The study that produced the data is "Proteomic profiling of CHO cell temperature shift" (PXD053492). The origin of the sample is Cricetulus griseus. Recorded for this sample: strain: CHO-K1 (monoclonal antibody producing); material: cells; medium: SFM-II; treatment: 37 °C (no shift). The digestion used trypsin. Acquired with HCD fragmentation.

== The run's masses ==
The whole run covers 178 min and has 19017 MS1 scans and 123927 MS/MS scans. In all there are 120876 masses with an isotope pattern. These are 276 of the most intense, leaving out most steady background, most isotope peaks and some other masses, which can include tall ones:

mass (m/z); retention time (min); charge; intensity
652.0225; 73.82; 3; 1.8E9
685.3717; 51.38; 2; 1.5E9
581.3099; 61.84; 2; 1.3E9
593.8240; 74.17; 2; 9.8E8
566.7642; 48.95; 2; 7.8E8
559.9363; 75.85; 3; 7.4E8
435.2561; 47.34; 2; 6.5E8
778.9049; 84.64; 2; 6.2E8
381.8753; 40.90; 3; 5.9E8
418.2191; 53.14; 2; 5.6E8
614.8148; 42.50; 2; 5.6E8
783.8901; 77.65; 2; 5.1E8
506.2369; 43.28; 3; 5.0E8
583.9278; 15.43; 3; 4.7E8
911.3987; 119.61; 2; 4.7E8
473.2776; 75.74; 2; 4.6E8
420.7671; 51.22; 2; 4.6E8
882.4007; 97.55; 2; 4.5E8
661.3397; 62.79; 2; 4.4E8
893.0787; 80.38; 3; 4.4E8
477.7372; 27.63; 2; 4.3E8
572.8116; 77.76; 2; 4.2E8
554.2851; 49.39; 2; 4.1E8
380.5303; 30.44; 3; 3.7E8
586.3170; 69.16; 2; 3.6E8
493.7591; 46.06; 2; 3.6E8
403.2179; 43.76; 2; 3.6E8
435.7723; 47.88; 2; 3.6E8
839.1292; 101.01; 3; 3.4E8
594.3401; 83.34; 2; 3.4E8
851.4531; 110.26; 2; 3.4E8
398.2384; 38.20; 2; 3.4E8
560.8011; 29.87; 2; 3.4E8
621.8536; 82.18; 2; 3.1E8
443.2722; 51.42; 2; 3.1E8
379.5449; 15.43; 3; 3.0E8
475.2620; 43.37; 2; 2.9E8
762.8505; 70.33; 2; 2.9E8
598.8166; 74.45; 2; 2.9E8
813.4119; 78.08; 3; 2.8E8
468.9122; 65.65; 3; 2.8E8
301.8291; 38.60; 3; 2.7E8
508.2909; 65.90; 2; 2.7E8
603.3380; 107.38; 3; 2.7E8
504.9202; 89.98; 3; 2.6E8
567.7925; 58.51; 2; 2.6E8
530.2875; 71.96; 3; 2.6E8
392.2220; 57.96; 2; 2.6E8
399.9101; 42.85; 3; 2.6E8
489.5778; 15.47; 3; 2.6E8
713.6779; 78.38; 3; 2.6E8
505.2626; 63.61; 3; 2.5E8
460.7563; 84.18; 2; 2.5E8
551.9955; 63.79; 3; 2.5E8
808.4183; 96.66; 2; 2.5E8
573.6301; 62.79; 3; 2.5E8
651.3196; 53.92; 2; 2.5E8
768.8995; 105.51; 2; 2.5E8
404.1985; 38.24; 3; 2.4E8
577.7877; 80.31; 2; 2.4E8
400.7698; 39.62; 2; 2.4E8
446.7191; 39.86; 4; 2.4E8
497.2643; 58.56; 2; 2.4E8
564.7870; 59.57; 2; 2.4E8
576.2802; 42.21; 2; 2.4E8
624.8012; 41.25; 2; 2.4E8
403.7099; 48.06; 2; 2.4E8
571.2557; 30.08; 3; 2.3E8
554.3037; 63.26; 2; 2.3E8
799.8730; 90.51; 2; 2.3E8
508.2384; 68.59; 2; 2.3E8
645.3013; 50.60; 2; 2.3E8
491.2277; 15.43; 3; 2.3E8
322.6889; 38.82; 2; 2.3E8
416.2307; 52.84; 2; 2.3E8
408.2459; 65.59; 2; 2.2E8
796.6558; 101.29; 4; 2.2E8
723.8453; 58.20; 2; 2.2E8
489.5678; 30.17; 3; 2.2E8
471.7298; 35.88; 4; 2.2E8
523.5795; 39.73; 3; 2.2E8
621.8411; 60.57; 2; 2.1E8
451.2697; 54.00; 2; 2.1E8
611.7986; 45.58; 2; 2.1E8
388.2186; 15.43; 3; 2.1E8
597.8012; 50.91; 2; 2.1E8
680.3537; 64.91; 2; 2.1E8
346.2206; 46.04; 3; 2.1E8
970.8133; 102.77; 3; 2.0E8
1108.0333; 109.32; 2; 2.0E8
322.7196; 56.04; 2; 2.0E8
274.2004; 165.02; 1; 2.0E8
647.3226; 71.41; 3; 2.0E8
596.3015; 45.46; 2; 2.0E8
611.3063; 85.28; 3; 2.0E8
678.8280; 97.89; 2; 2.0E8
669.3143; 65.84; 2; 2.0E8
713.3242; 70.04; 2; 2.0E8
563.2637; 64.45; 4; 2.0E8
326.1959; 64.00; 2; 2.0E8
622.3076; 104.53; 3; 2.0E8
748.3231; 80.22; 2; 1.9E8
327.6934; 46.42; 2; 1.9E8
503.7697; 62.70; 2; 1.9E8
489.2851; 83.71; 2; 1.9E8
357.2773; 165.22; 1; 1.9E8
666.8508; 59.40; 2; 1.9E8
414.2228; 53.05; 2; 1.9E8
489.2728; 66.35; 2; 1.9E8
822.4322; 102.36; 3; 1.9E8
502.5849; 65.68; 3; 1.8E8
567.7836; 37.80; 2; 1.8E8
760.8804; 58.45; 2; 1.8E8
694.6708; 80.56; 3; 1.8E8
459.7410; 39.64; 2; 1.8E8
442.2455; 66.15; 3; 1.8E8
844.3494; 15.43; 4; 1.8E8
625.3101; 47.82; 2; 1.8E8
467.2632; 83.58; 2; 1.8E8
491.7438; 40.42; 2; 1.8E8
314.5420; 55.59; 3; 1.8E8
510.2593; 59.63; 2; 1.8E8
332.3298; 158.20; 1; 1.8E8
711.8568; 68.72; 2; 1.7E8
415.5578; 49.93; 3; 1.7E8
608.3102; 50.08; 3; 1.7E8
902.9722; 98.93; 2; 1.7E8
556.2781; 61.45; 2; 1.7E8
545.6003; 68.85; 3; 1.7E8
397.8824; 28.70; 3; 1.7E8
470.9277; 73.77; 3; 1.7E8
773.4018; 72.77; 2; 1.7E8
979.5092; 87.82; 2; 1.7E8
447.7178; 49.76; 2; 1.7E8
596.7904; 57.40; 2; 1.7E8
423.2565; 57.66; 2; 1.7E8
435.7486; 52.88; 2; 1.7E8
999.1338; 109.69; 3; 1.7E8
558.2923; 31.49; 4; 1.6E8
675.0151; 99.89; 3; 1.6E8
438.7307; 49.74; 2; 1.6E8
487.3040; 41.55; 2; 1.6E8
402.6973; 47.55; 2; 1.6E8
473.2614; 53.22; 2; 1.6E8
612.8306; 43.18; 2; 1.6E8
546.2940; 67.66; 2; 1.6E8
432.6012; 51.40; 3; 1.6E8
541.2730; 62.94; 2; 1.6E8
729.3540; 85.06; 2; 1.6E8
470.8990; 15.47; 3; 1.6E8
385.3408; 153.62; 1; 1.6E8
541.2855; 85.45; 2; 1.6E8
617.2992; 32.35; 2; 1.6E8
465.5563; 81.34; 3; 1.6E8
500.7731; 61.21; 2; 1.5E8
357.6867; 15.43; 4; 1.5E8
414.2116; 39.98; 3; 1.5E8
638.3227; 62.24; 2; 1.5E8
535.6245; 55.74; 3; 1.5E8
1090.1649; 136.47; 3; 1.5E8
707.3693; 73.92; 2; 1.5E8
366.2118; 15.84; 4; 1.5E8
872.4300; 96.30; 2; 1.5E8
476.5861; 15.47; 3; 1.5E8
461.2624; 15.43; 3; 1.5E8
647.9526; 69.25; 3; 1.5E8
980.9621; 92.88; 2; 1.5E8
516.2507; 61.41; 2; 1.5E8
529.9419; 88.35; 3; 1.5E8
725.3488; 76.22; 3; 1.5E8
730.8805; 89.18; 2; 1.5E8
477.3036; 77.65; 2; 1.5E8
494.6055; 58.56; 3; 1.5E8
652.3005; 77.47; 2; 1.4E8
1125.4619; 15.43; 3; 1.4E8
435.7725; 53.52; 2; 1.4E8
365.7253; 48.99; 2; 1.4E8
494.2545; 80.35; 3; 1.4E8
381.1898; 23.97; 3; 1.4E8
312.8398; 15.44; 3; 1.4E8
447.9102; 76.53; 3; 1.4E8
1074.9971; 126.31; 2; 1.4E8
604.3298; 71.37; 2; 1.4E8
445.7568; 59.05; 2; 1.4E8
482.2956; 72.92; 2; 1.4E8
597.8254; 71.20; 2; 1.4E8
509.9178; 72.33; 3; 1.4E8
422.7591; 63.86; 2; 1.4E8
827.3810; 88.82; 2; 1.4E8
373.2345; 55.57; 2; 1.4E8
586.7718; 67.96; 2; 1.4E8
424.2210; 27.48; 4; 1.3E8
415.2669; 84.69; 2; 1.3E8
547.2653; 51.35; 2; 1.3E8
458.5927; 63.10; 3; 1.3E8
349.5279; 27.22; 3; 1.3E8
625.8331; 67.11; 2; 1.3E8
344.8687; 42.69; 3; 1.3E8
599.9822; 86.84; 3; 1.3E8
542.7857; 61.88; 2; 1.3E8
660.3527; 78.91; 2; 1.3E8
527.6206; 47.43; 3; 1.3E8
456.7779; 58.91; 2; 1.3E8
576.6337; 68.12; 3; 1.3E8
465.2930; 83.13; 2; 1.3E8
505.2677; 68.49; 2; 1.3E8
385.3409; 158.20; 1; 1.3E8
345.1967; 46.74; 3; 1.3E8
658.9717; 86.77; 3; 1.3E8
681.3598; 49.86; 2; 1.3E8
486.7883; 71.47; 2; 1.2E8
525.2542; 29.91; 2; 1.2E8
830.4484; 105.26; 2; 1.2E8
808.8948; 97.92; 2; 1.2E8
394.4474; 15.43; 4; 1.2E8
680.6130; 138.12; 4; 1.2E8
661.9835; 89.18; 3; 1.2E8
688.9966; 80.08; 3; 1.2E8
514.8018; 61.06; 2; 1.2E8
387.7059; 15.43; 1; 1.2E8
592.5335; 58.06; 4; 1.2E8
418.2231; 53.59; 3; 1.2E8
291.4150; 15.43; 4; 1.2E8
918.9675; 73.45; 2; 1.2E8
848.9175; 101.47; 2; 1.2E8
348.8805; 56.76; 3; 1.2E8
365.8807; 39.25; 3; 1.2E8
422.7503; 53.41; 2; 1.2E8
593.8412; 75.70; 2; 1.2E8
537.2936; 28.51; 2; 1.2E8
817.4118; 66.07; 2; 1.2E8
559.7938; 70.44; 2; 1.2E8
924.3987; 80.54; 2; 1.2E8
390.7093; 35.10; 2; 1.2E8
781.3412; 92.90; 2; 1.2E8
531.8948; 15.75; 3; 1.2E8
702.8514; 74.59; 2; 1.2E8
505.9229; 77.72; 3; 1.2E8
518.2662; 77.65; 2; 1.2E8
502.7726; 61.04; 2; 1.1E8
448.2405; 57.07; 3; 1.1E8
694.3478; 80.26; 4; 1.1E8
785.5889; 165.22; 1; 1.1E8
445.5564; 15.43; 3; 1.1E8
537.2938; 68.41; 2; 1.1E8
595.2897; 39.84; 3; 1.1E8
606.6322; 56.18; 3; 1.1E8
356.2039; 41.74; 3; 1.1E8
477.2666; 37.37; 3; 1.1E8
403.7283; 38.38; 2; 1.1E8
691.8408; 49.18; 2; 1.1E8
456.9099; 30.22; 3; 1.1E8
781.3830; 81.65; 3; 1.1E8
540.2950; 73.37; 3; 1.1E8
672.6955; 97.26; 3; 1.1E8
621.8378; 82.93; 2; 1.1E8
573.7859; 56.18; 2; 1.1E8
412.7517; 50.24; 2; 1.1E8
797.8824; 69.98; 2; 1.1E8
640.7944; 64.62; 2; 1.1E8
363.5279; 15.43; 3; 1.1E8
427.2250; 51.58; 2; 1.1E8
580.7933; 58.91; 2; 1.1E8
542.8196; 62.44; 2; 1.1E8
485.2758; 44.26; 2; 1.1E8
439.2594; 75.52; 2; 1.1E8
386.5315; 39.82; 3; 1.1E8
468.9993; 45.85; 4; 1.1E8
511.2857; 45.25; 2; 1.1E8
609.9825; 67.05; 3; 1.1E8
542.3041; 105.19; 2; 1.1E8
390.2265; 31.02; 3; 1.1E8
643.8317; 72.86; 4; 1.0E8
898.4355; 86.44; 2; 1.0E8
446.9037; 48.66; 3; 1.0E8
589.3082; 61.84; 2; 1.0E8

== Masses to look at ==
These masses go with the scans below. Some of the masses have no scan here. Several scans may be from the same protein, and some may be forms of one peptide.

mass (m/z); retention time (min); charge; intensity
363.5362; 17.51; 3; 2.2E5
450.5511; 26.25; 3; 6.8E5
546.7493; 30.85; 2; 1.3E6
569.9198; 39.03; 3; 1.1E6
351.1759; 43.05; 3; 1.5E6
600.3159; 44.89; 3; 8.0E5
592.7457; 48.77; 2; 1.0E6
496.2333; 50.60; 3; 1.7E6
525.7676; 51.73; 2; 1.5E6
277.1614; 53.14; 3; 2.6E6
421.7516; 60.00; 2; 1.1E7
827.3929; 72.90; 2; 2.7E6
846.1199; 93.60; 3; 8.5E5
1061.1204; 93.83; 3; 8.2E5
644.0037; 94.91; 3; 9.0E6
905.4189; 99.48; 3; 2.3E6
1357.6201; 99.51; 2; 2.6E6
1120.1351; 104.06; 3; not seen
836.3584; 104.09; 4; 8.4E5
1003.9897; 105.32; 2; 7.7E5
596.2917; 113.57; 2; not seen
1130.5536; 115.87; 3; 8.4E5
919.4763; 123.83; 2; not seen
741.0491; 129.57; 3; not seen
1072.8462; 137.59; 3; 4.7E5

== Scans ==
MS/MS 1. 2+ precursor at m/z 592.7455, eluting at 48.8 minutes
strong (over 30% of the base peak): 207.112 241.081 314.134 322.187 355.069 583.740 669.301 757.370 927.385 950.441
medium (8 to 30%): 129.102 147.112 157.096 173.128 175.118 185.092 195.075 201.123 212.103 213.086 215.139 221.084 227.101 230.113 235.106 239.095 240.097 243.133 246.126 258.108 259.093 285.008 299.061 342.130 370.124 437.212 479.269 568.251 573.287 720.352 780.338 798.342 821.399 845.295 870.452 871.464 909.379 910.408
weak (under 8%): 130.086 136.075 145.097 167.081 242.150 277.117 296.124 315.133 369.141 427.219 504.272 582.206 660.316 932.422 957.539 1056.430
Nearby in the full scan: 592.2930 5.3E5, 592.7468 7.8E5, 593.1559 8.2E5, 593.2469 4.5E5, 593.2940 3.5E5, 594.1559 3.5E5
First choice: QEEETMDFR (prob. 99%)
Identified fragments: y1 = 175.118, a2 = 230.113, b2-H2O = 240.097, b2-NH3 = 241.081, b2 = 258.108, y2 = 322.187, b3-H2O = 369.141, b3-NH3 = 370.124, y3 = 437.212, y4 = 568.251, p-H2O++ = 583.740, y5 = 669.301, y6-H2O = 780.338, y6 = 798.342, b7-H2O = 845.295, y7-H2O = 909.379, y7 = 927.385, y8 = 1056.430
Probably co-isolated: SPELPSPEAEK, 2+, precursor 592.29. Ions: y1 = 147.112, b2 = 185.092, b3 = 314.134, b4 = 427.219, y5 = 573.287, y6 = 660.316, y7 = 757.370, y8 = 870.452

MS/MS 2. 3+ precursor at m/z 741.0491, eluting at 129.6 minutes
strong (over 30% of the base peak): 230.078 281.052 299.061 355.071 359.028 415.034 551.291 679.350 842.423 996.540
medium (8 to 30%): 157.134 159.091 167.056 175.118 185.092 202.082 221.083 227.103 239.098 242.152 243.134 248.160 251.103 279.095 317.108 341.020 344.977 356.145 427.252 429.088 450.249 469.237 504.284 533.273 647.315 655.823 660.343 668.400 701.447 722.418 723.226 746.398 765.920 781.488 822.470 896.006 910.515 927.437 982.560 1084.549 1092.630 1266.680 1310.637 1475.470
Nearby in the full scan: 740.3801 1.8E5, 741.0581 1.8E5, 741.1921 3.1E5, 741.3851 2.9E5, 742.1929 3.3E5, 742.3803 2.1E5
First choice: NDSNFLSTLHEVYLQVLTK (prob. 98%)
Identified fragments: a2 = 202.082, b2 = 230.078, y2 = 248.160, b3 = 317.108, y6 = 701.447, y12++ = 722.418, y13++ = 765.920, y14++ = 822.470, y15++ = 896.006, y17++ = 996.540, y9 = 1092.630
Probably co-isolated: ALLELQLEPEELYQTFQR, 3+, precursor 740.72. Ions: y1 = 175.118, b4 = 427.252, y4 = 551.291, b6 = 668.400, y5 = 679.350, y10 = 1310.637

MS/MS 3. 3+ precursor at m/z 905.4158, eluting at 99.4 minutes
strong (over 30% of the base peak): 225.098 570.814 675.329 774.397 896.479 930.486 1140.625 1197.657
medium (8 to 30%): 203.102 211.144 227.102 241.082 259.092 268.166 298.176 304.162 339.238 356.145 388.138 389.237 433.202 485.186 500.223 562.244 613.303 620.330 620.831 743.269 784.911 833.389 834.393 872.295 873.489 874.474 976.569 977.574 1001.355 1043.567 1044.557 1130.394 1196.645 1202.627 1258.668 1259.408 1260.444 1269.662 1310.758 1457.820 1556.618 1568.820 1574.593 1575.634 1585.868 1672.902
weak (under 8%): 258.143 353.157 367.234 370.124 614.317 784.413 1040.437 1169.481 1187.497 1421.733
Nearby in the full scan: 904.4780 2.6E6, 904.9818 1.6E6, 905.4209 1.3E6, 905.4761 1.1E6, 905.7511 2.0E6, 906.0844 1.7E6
First choice: TTIPEEEEEEEEEPIGVVIEEER (prob. 99%)
Identified fragments: b2 = 203.102, internal IP = 211.144, internal PE = 227.102, internal EE-H2O = 241.082, internal EE = 259.092, internal PIG = 268.166, b3-H2O = 298.176, y2 = 304.162, internal PEE = 356.145, internal PIGV = 367.234, y3 = 433.202, internal PEEE = 485.186, y4 = 562.244, y10++ = 570.814, y5 = 675.329, internal PEEEEE = 743.269, y6 = 774.397, y8 = 930.486, b9-H2O = 1040.437, y9 = 1043.567, y10 = 1140.625, b10-H2O = 1169.481, b10 = 1187.497, y11 = 1269.662, b13-H2O = 1556.618
Probably co-isolated: HSQFIGYPITLYLEK, 2+, precursor 904.98. Ions: b2 = 225.098, b3 = 353.157, y3 = 389.237, b4 = 500.223, b5 = 613.303, b7 = 833.389, y8 = 976.569, y10 = 1196.645

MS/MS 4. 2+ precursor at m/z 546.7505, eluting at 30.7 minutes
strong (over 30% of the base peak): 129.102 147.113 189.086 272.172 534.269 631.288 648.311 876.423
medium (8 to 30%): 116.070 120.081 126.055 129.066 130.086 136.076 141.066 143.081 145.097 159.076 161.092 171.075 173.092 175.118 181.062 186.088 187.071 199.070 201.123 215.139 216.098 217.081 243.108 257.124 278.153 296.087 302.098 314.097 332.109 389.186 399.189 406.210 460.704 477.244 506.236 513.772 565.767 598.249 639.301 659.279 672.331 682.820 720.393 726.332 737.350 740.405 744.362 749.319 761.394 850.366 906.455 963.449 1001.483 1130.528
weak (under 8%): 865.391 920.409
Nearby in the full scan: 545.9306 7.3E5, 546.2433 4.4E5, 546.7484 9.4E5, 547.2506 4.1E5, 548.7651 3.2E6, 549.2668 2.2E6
First choice: ESDLNGAQMK (prob. 99%)
Identified fragments: internal GA = 129.066, y1-H2O = 129.102, y1-NH3 = 130.086, y1 = 147.113, a2 = 189.086, b2-H2O = 199.070, b2 = 217.081, internal NGA = 243.108, internal GAQ = 257.124, y2 = 278.153, b3-H2O = 314.097, b3 = 332.109, y3-NH3 = 389.186, y3 = 406.210, y4 = 477.244, y5 = 534.269, b6-H2O = 598.249, y6-NH3 = 631.288, y6 = 648.311, y7-NH3 = 744.362, y7 = 761.394, y8 = 876.423, y9 = 963.449

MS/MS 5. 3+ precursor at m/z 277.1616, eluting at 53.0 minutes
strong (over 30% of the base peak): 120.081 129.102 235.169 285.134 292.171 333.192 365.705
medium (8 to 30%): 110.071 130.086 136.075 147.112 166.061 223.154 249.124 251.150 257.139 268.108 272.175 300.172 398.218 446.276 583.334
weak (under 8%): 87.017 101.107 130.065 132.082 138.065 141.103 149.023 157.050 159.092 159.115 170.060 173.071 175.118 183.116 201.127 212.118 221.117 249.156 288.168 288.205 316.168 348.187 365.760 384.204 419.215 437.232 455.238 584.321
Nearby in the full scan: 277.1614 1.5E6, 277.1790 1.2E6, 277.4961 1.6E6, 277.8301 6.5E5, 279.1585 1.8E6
First choice: not identified

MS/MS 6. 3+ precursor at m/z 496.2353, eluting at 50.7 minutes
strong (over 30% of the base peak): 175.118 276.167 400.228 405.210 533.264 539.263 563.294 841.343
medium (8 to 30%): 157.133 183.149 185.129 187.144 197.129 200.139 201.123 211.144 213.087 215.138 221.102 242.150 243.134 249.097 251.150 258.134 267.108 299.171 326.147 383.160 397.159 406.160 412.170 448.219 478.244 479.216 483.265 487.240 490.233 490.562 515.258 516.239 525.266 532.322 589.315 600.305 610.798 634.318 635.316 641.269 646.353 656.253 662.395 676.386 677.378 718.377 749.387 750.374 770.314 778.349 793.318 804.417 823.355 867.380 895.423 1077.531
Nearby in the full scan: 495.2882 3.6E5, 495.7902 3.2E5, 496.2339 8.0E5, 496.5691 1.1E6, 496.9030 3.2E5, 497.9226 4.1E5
First choice: TSHWEEAIQETR (prob. 99%)
Identified fragments: y1 = 175.118, y4-H2O++ = 258.134, y2 = 276.167, b3 = 326.147, y3 = 405.210, b7-H2O++ = 412.170, p-H2O+++ = 490.233, p-NH3+++ = 490.562, y4-H2O = 515.258, y4-NH3 = 516.239, y4 = 533.264, b5 = 641.269, y5 = 646.353, b6 = 770.314, b7 = 841.343

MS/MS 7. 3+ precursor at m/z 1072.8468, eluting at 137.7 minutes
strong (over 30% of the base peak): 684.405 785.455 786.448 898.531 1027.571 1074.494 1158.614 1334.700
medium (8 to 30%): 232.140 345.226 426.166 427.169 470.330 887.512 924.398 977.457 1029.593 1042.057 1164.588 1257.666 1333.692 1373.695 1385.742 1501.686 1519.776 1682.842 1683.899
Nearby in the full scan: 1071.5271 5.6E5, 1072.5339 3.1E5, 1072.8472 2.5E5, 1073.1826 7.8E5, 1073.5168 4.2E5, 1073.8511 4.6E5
First choice: ALQSTEMGNNGNLGFYFDVMEITPEIIGR (prob. 90%)
Identified fragments: y2 = 232.140, y3 = 345.226, internal YFD = 426.166, y6 = 684.405, y7 = 785.455, y8 = 898.531, y9 = 1027.571, y10 = 1158.614, y11 = 1257.666, y13 = 1519.776, y14 = 1682.842

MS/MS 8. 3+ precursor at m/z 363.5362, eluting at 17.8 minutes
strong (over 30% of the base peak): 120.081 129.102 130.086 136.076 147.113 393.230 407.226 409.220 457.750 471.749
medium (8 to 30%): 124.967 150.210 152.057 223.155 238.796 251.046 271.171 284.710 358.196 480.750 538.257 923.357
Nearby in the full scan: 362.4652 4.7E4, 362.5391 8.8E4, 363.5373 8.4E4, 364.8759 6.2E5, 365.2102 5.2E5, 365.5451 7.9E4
First choice: no peptide assigned

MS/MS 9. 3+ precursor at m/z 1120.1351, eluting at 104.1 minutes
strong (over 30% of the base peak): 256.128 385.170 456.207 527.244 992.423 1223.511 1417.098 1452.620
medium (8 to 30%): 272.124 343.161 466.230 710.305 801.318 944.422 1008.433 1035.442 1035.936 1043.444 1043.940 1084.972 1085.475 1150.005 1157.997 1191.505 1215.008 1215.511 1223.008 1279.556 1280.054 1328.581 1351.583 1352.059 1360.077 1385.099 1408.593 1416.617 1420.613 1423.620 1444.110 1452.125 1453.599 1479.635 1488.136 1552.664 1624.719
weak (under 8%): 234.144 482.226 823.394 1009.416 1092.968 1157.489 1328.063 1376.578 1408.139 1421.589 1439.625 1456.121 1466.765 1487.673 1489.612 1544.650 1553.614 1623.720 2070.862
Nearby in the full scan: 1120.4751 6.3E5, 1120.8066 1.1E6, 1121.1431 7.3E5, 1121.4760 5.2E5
First choice: [+42.0106]-AAAEAANC[+57.0215]IM[+15.9949]EVSC[+57.0215]AQAESSEKPNAEDMTSK (prob. 99%)
Identified fragments: y2 = 234.144, b3 = 256.128, internal AAE = 272.124, internal AAEA = 343.161, b4 = 385.170, b5 = 456.207, y4 = 466.230, b6 = 527.244, y6 = 710.305, b8 = 801.318, y9 = 992.423, y19++ = 1035.442, y19++ 13C = 1035.936, b10-H2O = 1043.444, y20++ = 1084.972, y20++ 13C = 1085.475, y22++ = 1223.008, b23-H2O++ = 1223.511, y23++ = 1279.556, y23++ 13C = 1280.054, b13 = 1376.578, y25++ = 1416.617, y13 = 1423.620, y26++ = 1452.125, y14 = 1552.664, y15 = 1623.720, y15 13C = 1624.719

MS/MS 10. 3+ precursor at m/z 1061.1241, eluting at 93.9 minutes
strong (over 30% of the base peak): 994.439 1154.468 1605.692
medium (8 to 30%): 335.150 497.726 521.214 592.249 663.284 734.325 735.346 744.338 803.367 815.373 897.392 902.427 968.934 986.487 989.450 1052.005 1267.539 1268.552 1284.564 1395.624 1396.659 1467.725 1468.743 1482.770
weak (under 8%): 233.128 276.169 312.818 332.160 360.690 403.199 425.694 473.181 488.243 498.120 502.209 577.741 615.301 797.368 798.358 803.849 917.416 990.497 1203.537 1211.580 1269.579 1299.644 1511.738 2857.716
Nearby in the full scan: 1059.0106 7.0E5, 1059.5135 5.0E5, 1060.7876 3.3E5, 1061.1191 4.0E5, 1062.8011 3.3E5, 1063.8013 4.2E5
First choice: TGLDDLEASSSYSSNEQQLC[+57.0215]PYAAAGEC[+57.0215]R isolated at M+2 (prob. 95%)
Identified fragments: internal PYA = 332.160, y2 = 335.150, internal PYAA = 403.199, y9++ = 497.726, b5 = 502.209, y4 = 521.214, y10++ = 577.741, y5 = 592.249, b6 = 615.301, y6 = 663.284, y7 = 734.325, b7 = 744.338, b8-H2O = 797.368, b8 = 815.373, y8 = 897.392, b9 = 902.427, b10 = 989.450, y9 = 994.439, y10 = 1154.468, y11 = 1267.539, y11 13C = 1268.552, y12 = 1395.624

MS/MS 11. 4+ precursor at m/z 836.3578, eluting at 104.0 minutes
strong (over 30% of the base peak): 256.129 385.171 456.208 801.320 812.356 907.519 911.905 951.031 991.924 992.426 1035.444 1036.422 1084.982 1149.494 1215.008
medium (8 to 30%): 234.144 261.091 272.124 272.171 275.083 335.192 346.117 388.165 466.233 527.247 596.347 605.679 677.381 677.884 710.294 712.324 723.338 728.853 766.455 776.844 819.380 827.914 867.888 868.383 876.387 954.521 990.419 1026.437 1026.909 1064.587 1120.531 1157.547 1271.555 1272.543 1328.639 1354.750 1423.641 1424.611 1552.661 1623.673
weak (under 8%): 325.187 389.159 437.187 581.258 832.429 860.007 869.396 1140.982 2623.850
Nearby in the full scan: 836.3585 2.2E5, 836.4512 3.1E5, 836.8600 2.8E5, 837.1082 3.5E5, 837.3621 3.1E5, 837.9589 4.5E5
Against scan 9, this peptide measures about 15.98 Da lighter. The peaks in common include scan 9's y2, y4, y6, y9, y13, y14, y19++ and y20++. Moved by the same mass, divided by the ion's charge: that scan's y22++ to 1215.008, y23++ to 1271.555.
First choice: [+42.0106]-AAAEAANC[+57.0215]IMEVSC[+57.0215]AQAESSEKPNAEDMTSK (prob. 99%)
Identified fragments: y2 = 234.144, b3 = 256.129, internal ME = 261.091, internal AAE = 272.124, y3 = 335.192, internal ANC[+57.0215] = 346.117, b4 = 385.171, internal NC[+57.0215]I = 388.165, b5 = 456.208, y4 = 466.233, b6 = 527.247, y5 = 581.258, y6 = 710.294, y13++ = 712.324, y14++ = 776.844, b8 = 801.320, y15++ = 812.356, y16-NH3++ = 867.888, y16-NH3++ 13C = 868.383, y16++ = 876.387, y17++ = 911.905, y18++ = 991.924, y9 = 992.426, y19-H2O++ = 1026.437, y19-NH3++ = 1026.909, y19++ = 1035.444, y20++ = 1084.982, y10 = 1120.531, y21-NH3++ = 1140.982, y21++ = 1149.494, y22++ = 1215.008, y23++ = 1271.555, b24-H2O++ = 1272.543, y13 = 1423.641, y14 = 1552.661

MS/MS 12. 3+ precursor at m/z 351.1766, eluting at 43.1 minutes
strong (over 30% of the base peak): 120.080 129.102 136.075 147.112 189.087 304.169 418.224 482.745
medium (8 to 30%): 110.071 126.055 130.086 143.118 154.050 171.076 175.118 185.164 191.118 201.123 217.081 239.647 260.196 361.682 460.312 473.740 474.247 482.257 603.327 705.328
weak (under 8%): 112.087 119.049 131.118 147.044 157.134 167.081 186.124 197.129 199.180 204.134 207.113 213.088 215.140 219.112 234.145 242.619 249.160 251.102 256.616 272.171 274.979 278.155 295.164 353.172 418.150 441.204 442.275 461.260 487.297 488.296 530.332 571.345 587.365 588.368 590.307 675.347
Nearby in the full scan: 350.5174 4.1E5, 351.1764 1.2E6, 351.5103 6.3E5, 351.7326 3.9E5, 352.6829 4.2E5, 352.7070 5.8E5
First choice: SELDEFRR (prob. 99%)
Identified fragments: R-NH3 immonium = 112.087, F immonium = 120.080, y1 = 175.118, a2 = 189.087, b2 = 217.081, y3++ = 239.647, y4-H2O++ = 295.164, y4++ = 304.169, y5-NH3++ = 353.172, y5++ = 361.682, y6++ = 418.224, y3-NH3 = 461.260, y7-H2O++ = 473.740, y7++ = 482.745, y4-NH3 = 590.307, y5-NH3 = 705.328

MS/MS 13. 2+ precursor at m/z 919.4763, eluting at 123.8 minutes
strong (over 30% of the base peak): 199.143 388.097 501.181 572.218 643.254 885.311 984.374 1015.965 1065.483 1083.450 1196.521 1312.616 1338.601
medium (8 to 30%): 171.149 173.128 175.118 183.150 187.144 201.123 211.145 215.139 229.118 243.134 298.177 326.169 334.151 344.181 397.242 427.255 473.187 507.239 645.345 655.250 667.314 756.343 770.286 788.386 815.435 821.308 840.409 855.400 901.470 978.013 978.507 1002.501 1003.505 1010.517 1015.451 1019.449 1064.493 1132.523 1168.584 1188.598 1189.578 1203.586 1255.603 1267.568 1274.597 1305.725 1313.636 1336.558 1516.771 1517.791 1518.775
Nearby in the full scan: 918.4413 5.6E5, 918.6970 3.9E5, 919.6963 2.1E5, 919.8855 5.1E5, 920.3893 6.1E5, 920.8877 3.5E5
First choice: VVLDVGSGTGILC[+57.0215]MFAAK (prob. 90%)
Identified fragments: a2 = 171.149, b2 = 199.143, y2-NH3 = 201.123, b4 = 427.255, y7 = 840.409, y9 = 1010.517, y11 = 1168.584, y12 = 1255.603

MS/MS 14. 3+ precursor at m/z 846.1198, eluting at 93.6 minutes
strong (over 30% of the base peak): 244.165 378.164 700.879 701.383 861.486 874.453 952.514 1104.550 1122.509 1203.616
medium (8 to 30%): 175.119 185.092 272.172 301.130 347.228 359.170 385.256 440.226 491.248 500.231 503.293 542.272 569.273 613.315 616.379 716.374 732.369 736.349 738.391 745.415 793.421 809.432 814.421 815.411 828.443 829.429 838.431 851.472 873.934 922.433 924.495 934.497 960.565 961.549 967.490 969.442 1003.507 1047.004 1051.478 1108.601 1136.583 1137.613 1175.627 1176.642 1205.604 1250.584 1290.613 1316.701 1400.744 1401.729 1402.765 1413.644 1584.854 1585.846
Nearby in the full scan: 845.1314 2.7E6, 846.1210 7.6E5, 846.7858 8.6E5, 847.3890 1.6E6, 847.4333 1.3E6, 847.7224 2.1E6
First choice: SAPRPSLAATPSPGASQVYEALLPR (prob. 90%)
Identified fragments: y1 = 175.119, y2 = 272.172, y3 = 385.256, y13++ = 700.879, y13++ 13C = 701.383, b16-NH3++ = 716.374, b18-H2O++ = 829.429, b18++ = 838.431, b9 = 851.472, y7 = 861.486, b10-H2O = 934.497, b10 = 952.514, y8 = 960.565, b12 = 1136.583, y10 = 1175.627, y13 = 1400.744, y15 = 1584.854, y15 13C = 1585.846

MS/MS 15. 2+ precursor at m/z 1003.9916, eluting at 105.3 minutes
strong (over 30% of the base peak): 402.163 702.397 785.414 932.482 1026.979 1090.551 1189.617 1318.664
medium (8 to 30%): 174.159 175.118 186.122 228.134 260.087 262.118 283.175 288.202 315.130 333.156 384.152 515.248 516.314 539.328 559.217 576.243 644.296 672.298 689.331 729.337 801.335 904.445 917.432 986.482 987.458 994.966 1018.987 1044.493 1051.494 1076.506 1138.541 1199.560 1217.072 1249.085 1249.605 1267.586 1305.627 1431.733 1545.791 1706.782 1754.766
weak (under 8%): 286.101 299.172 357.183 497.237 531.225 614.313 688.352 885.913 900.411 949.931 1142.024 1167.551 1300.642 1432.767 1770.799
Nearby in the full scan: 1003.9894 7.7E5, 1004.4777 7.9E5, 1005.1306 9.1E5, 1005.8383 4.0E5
First choice: FNAENIEVSAFPGDVEIR (prob. 99%)
Identified fragments: y1 = 175.118, internal NI = 228.134, b2 = 262.118, y2 = 288.202, internal NAE = 315.130, b3 = 333.156, y4 = 516.314, b5-NH3 = 559.217, b5 = 576.243, y5-NH3 = 614.313, b6-NH3 = 672.298, y6 = 688.352, b6 = 689.331, y7 = 785.414, b7-NH3 = 801.335, b8-NH3 = 900.411, b8 = 917.432, y8 = 932.482, y9-NH3 = 986.482, y10 = 1090.551, y11 = 1189.617, y12-H2O = 1300.642, y12 = 1318.664, y13 = 1431.733, y14 = 1545.791
Probably co-isolated: SGDAAIVDMVPGKPM[+15.9949]C[+57.0215]VESFSDYPPLGR, 3+, precursor 1004.47. Ions: b3 = 260.087, b5 = 402.163, b6 = 515.248, y5 = 539.328, y6 = 702.397, b8 = 729.337, y8 = 904.445, y11 = 1267.586

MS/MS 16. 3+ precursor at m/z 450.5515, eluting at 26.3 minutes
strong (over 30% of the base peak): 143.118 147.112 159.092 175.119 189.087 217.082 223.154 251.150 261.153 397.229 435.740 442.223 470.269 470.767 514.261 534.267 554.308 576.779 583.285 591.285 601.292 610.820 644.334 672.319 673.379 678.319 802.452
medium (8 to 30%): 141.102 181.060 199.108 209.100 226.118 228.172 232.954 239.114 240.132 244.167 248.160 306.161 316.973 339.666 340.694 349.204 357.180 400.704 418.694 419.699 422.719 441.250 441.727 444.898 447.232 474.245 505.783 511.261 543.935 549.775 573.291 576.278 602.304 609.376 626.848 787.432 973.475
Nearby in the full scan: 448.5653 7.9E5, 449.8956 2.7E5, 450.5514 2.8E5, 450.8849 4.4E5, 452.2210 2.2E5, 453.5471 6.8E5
First choice: IRDESASGSWNK (prob. 99%)
Identified fragments: y1 = 147.112, W immonium = 159.092, y2 = 261.153, y6++ = 339.666, y8++ = 418.694, y3 = 447.232, b4 = 514.261, y4 = 534.267, b5-H2O = 583.285, y5 = 591.285, b5 = 601.292, a6 = 644.334, b6 = 672.319, y6 = 678.319

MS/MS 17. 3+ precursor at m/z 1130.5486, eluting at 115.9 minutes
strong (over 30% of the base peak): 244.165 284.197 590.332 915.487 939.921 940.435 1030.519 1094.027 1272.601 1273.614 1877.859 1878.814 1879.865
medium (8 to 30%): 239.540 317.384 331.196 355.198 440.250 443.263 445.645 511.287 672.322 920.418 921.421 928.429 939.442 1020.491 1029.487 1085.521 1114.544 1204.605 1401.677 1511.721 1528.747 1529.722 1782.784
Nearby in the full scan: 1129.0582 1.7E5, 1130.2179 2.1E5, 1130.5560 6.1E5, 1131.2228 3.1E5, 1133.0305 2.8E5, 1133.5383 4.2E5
First choice: AASSASLSNMVLAPTLQSMQQN[+0.9840]QDPEVFAQPK (prob. 60%); else AASSASLSNMVLAPTLQSMQQNQ[+0.9840]DPEVFAQPK (prob. 30%)
Identified fragments, taking the likeliest candidate: y2 = 244.165, internal VLA = 284.197, y3-NH3 = 355.198, internal PTLQ = 440.250, y4 = 443.263, y5 = 590.332, y8 = 915.487, b10 = 920.418, b10 13C = 921.421, y9 = 1030.519, y19-NH3++ = 1085.521, y19++ = 1094.027, b12-H2O = 1114.544, y11 = 1273.614, y13-H2O = 1511.721, y28-NH3++ = 1528.747, y13 = 1529.722

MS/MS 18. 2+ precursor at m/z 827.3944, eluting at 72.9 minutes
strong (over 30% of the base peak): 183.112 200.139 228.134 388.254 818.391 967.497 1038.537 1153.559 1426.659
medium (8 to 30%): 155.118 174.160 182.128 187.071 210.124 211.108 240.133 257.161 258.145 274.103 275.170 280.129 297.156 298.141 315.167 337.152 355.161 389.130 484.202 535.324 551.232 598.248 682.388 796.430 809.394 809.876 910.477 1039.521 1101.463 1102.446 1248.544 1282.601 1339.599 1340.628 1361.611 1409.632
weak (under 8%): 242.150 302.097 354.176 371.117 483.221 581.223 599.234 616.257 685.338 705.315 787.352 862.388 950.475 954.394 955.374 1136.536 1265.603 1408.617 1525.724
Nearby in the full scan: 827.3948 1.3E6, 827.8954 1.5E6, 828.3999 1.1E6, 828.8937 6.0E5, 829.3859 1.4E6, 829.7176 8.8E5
First choice: QVSGEDAGNNFFLQK (prob. 99%)
Identified fragments: internal GE = 187.071, a2 = 200.139, b2-H2O = 210.124, b2-NH3 = 211.108, b2 = 228.134, internal LQ = 242.150, y2-H2O = 257.161, y2-NH3 = 258.145, internal SGE = 274.103, y2 = 275.170, b3-H2O = 297.156, b3-NH3 = 298.141, internal GED = 302.097, b3 = 315.167, b4-H2O = 354.176, b4-NH3 = 355.161, y3 = 388.254, internal SGED = 389.130, b5-H2O = 483.221, b5-NH3 = 484.202, y4 = 535.324, b6-H2O = 598.248, b6-NH3 = 599.234, b6 = 616.257, y5 = 682.388, y13-NH3++ = 705.315, y6 = 796.430, p-H2O++ = 818.391, y7 = 910.477, y8-NH3 = 950.475, b10-H2O = 954.394, b10-NH3 = 955.374, y8 = 967.497, y9 = 1038.537, b11-H2O = 1101.463, b11-NH3 = 1102.446, y10-NH3 = 1136.536, y10 = 1153.559, y11 = 1282.601, b13-H2O = 1361.611, y13-NH3 = 1409.632, y13 = 1426.659, y14 = 1525.724

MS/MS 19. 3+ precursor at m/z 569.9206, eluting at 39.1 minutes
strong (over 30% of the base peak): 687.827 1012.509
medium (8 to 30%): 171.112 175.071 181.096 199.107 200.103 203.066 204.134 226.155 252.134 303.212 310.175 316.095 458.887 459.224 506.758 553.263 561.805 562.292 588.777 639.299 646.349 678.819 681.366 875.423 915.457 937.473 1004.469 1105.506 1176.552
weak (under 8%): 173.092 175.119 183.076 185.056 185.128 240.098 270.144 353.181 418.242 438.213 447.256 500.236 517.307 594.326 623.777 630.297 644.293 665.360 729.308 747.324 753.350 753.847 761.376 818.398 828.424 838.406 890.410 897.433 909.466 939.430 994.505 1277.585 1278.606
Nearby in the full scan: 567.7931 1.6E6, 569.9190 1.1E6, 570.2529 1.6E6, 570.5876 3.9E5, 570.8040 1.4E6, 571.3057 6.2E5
First choice: DSMPTATEGGDEVDRK (prob. 99%)
Identified fragments: internal PT-CO = 171.112, internal TA = 173.092, a2 = 175.071, internal PT-H2O = 181.096, b2-H2O = 185.056, internal PT = 199.107, b2 = 203.066, internal PTA-H2O = 252.134, internal PTA = 270.144, y2 = 303.212, b3-H2O = 316.095, y3 = 418.242, y8++ = 438.213, y13+++ = 458.887, y13+++ 13C = 459.224, internal PTATE = 500.236, y4 = 517.307, y10++ = 553.263, y11++ = 588.777, y12-H2O++ = 630.297, y12++ = 639.299, y5 = 646.349, y13-H2O++ = 678.819, y13++ = 687.827, y14++ = 753.350, y14++ 13C = 753.847, y6 = 761.376, y7 = 818.398, y8 = 875.423, y9 = 1004.469, y10 = 1105.506, y11 = 1176.552, y12 = 1277.585

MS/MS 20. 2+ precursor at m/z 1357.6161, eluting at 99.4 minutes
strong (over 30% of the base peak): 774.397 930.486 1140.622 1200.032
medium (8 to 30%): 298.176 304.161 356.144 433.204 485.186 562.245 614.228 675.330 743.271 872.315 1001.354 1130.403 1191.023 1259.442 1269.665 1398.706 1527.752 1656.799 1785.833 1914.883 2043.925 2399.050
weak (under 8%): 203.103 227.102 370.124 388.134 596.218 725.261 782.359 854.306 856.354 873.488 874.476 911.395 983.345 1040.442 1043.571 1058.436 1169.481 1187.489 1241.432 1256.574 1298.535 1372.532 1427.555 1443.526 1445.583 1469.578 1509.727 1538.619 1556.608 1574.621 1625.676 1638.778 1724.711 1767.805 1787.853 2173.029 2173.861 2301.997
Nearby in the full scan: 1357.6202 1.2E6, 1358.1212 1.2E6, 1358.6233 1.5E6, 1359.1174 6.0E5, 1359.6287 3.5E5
Same neutral mass as scan 3, in a different charge state and at about the same time. Shared peaks include scan 3's y3, y4, y5, y6, y8, y9, y10 and y11.
First choice: TTIPEEEEEEEEEPIGVVIEEER (prob. 99%)
Identified fragments: b2 = 203.103, internal PE = 227.102, b3-H2O = 298.176, y2 = 304.161, internal PEE = 356.144, internal EEE-H2O = 370.124, internal EEE = 388.134, y3 = 433.204, internal PEEE = 485.186, y4 = 562.245, internal PEEEE = 614.228, y5 = 675.330, internal PEEEEE = 743.271, y6 = 774.397, b7-H2O = 782.359, b8-H2O = 911.395, y8 = 930.486, b9-H2O = 1040.442, y9 = 1043.571, y10 = 1140.622, b10-H2O = 1169.481, b10 = 1187.489, y20-H2O++ = 1191.023, y20++ = 1200.032, y21++ = 1256.574, y11 = 1269.665, b11-H2O = 1298.535, y12 = 1398.706, b12-H2O = 1427.555, b12 = 1445.583, y13-H2O = 1509.727, y13 = 1527.752, b13-H2O = 1556.608, b13 = 1574.621, y14-H2O = 1638.778, y14 = 1656.799, y15 = 1785.833, y16 = 1914.883, y17 = 2043.925, y19 = 2301.997, y20 = 2399.050

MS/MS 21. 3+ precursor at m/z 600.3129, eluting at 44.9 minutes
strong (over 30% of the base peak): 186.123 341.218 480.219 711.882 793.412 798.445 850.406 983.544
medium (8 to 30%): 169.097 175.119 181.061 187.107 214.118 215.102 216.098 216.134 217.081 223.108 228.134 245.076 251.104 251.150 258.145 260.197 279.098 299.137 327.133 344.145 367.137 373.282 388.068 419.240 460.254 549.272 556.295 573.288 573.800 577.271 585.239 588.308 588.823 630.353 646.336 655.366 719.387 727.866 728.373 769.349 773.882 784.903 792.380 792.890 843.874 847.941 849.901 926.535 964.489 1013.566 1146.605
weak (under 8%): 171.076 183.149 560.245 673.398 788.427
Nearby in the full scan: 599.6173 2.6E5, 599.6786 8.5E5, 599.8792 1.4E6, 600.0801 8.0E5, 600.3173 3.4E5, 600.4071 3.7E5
First choice: NVYYLTEKDKEIQR (prob. 99%)
Identified fragments: y1 = 175.119, a2 = 186.123, b2 = 214.118, y9++ = 573.800, y10++ = 630.353, y5 = 673.398, y11++ = 711.882, y12-NH3++ = 784.903, y6 = 788.427, y12++ = 793.412, y9 = 1146.605
Probably co-isolated: VDEYDYSKPIQGQQK, 3+, precursor 599.96. Ions: b2 = 215.102, b3 = 344.145, y4 = 460.254, y5 = 588.308, y7 = 798.445, y8 = 926.535, y9 = 1013.566

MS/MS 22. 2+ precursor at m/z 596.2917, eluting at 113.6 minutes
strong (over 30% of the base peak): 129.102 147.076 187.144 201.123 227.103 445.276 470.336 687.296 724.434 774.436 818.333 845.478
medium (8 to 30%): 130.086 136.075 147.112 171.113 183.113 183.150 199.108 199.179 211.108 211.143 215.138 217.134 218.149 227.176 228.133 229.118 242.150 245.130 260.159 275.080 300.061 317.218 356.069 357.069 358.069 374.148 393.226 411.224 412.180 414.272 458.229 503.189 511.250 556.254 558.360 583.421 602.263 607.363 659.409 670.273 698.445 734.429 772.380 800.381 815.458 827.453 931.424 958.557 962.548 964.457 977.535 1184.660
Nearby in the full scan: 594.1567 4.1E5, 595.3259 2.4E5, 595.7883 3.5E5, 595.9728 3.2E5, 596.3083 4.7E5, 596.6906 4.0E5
First choice: none found
Part of the spectrum fits: DLNC[+57.0215]VPEIADTLGAVAK, 3+, precursor 595.97. Ions: y1 = 147.112, y2 = 218.149, b2 = 229.118, y3 = 317.218, y5 = 445.276, b4 = 503.189, y6 = 558.360, b5 = 602.263, y7 = 659.409, y8 = 774.436, y9 = 845.478, y10 = 958.557, y12 = 1184.660

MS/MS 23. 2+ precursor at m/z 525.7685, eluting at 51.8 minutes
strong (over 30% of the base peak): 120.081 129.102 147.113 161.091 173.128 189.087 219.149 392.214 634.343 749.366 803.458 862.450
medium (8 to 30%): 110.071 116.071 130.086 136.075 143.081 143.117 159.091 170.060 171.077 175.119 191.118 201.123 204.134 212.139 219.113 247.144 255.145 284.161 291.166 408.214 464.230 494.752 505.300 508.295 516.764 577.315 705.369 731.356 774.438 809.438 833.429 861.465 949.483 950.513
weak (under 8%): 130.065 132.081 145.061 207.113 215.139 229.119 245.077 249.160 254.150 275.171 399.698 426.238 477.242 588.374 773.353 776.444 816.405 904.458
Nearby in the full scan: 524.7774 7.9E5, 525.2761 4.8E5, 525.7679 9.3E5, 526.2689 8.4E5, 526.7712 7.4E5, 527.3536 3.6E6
First choice: TSLDEITSGK (prob. 99%)
Identified fragments: y1-H2O = 129.102, y1-NH3 = 130.086, internal SG = 145.061, y1 = 147.113, a2 = 161.091, b2-H2O = 171.077, internal SL-CO = 173.128, b2 = 189.087, internal SL = 201.123, y2 = 204.134, internal IT = 215.139, internal LD = 229.119, internal DE = 245.077, b3-H2O = 284.161, y3 = 291.166, y4 = 392.214, y5 = 505.300, p-H2O++ = 516.764, y6 = 634.343, y7-H2O = 731.356, y7 = 749.366, y8 = 862.450, y9 = 949.483
Probably co-isolated: FAQQITGMR, 2+, precursor 526.27. Ions: y1 = 175.119, b2 = 219.113, y4 = 464.230, y5 = 577.315, y6 = 705.369, y7 = 833.429

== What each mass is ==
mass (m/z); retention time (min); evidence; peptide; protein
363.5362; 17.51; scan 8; not assigned; -
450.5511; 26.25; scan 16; IRDESASGSWNK; Xylulose kinase (A0A8C2MKW5)
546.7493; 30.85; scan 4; ESDLNGAQMK; Lmnb1
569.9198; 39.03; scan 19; DSMPTATEGGDEVDRK; Selenocysteine-specific elongation factor (G3HIC6)
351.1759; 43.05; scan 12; SELDEFRR; Centrosomal protein of 55 kDa (A0A8C2M3T8)
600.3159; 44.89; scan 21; NVYYLTEKDKEIQR; Centrosomal protein of 55 kDa (A0A8C2M3T8)
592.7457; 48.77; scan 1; QEEETMDFR; Akt1
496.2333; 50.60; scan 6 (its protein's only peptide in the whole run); TSHWEEAIQETR; Nanp (rests on one peptide)
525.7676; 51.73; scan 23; TSLDEITSGK; Centrosomal protein of 55 kDa (A0A8C2M3T8)
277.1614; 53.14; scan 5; not assigned; -
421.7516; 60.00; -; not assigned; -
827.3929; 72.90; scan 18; QVSGEDAGNNFFLQK; Nae1
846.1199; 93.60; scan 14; SAPRPSLAATPSPGASQVYEALLPR; Xylulose kinase (A0A8C2MKW5)
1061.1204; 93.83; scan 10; TGLDDLEASSSYSSNEQQLC[+57.0215]PYAAAGEC[+57.0215]R isolated at M+2; Mkrn2
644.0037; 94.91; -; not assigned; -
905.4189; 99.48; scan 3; TTIPEEEEEEEEEPIGVVIEEER; Lmnb1
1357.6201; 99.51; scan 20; TTIPEEEEEEEEEPIGVVIEEER; Lmnb1
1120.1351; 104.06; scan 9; [+42.0106]-AAAEAANC[+57.0215]IM[+15.9949]EVSC[+57.0215]AQAESSEKPNAEDMTSK; Prmt1
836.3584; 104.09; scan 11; [+42.0106]-AAAEAANC[+57.0215]IMEVSC[+57.0215]AQAESSEKPNAEDMTSK; Prmt1
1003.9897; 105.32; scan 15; FNAENIEVSAFPGDVEIR; Xylulose kinase (A0A8C2MKW5)
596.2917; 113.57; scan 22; not assigned; -
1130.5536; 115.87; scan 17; AASSASLSNMVLAPTLQSMQQN[+0.9840]QDPEVFAQPK (site uncertain); 5'-(N(7)-methylguanosine 5'-triphospho)-[mRNA] hydrolase (A0A8C2MZY5)
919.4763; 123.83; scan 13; VVLDVGSGTGILC[+57.0215]MFAAK; Prmt1
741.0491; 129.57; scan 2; NDSNFLSTLHEVYLQVLTK; 5'-(N(7)-methylguanosine 5'-triphospho)-[mRNA] hydrolase (A0A8C2MZY5)
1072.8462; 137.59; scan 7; ALQSTEMGNNGNLGFYFDVMEITPEIIGR; Xylulose kinase (A0A8C2MKW5)

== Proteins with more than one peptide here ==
- Scans 2 and 17: 2 peptides of 5'-(N(7)-methylguanosine 5'-triphospho)-[mRNA] hydrolase (A0A8C2MZY5). These scans cover residues 465-496 and 577-595 of its 602 residues.
- Scans 3, 4 and 20: 2 peptides of Lamin-B1 (Lmnb1, A0A8C2QNY5). These scans cover residues 125-134 and 548-570 of its 587 residues.
- Scans 7, 14, 15 and 16: 4 peptides of Xylulose kinase (A0A8C2MKW5). These scans cover residues 358-369, 373-401, 404-421 and 507-531 of its 548 residues.
- Scans 9, 11 and 13: 2 peptides of type I protein arginine methyltransferase (Prmt1, G3IHC7). These scans cover residues 2-32 and 73-90 of its 353 residues.
- Scans 12, 21 and 23: 3 peptides of Centrosomal protein of 55 kDa (A0A8C2M3T8). These scans cover residues 39-48, 73-86 and 259-266 of its 518 residues.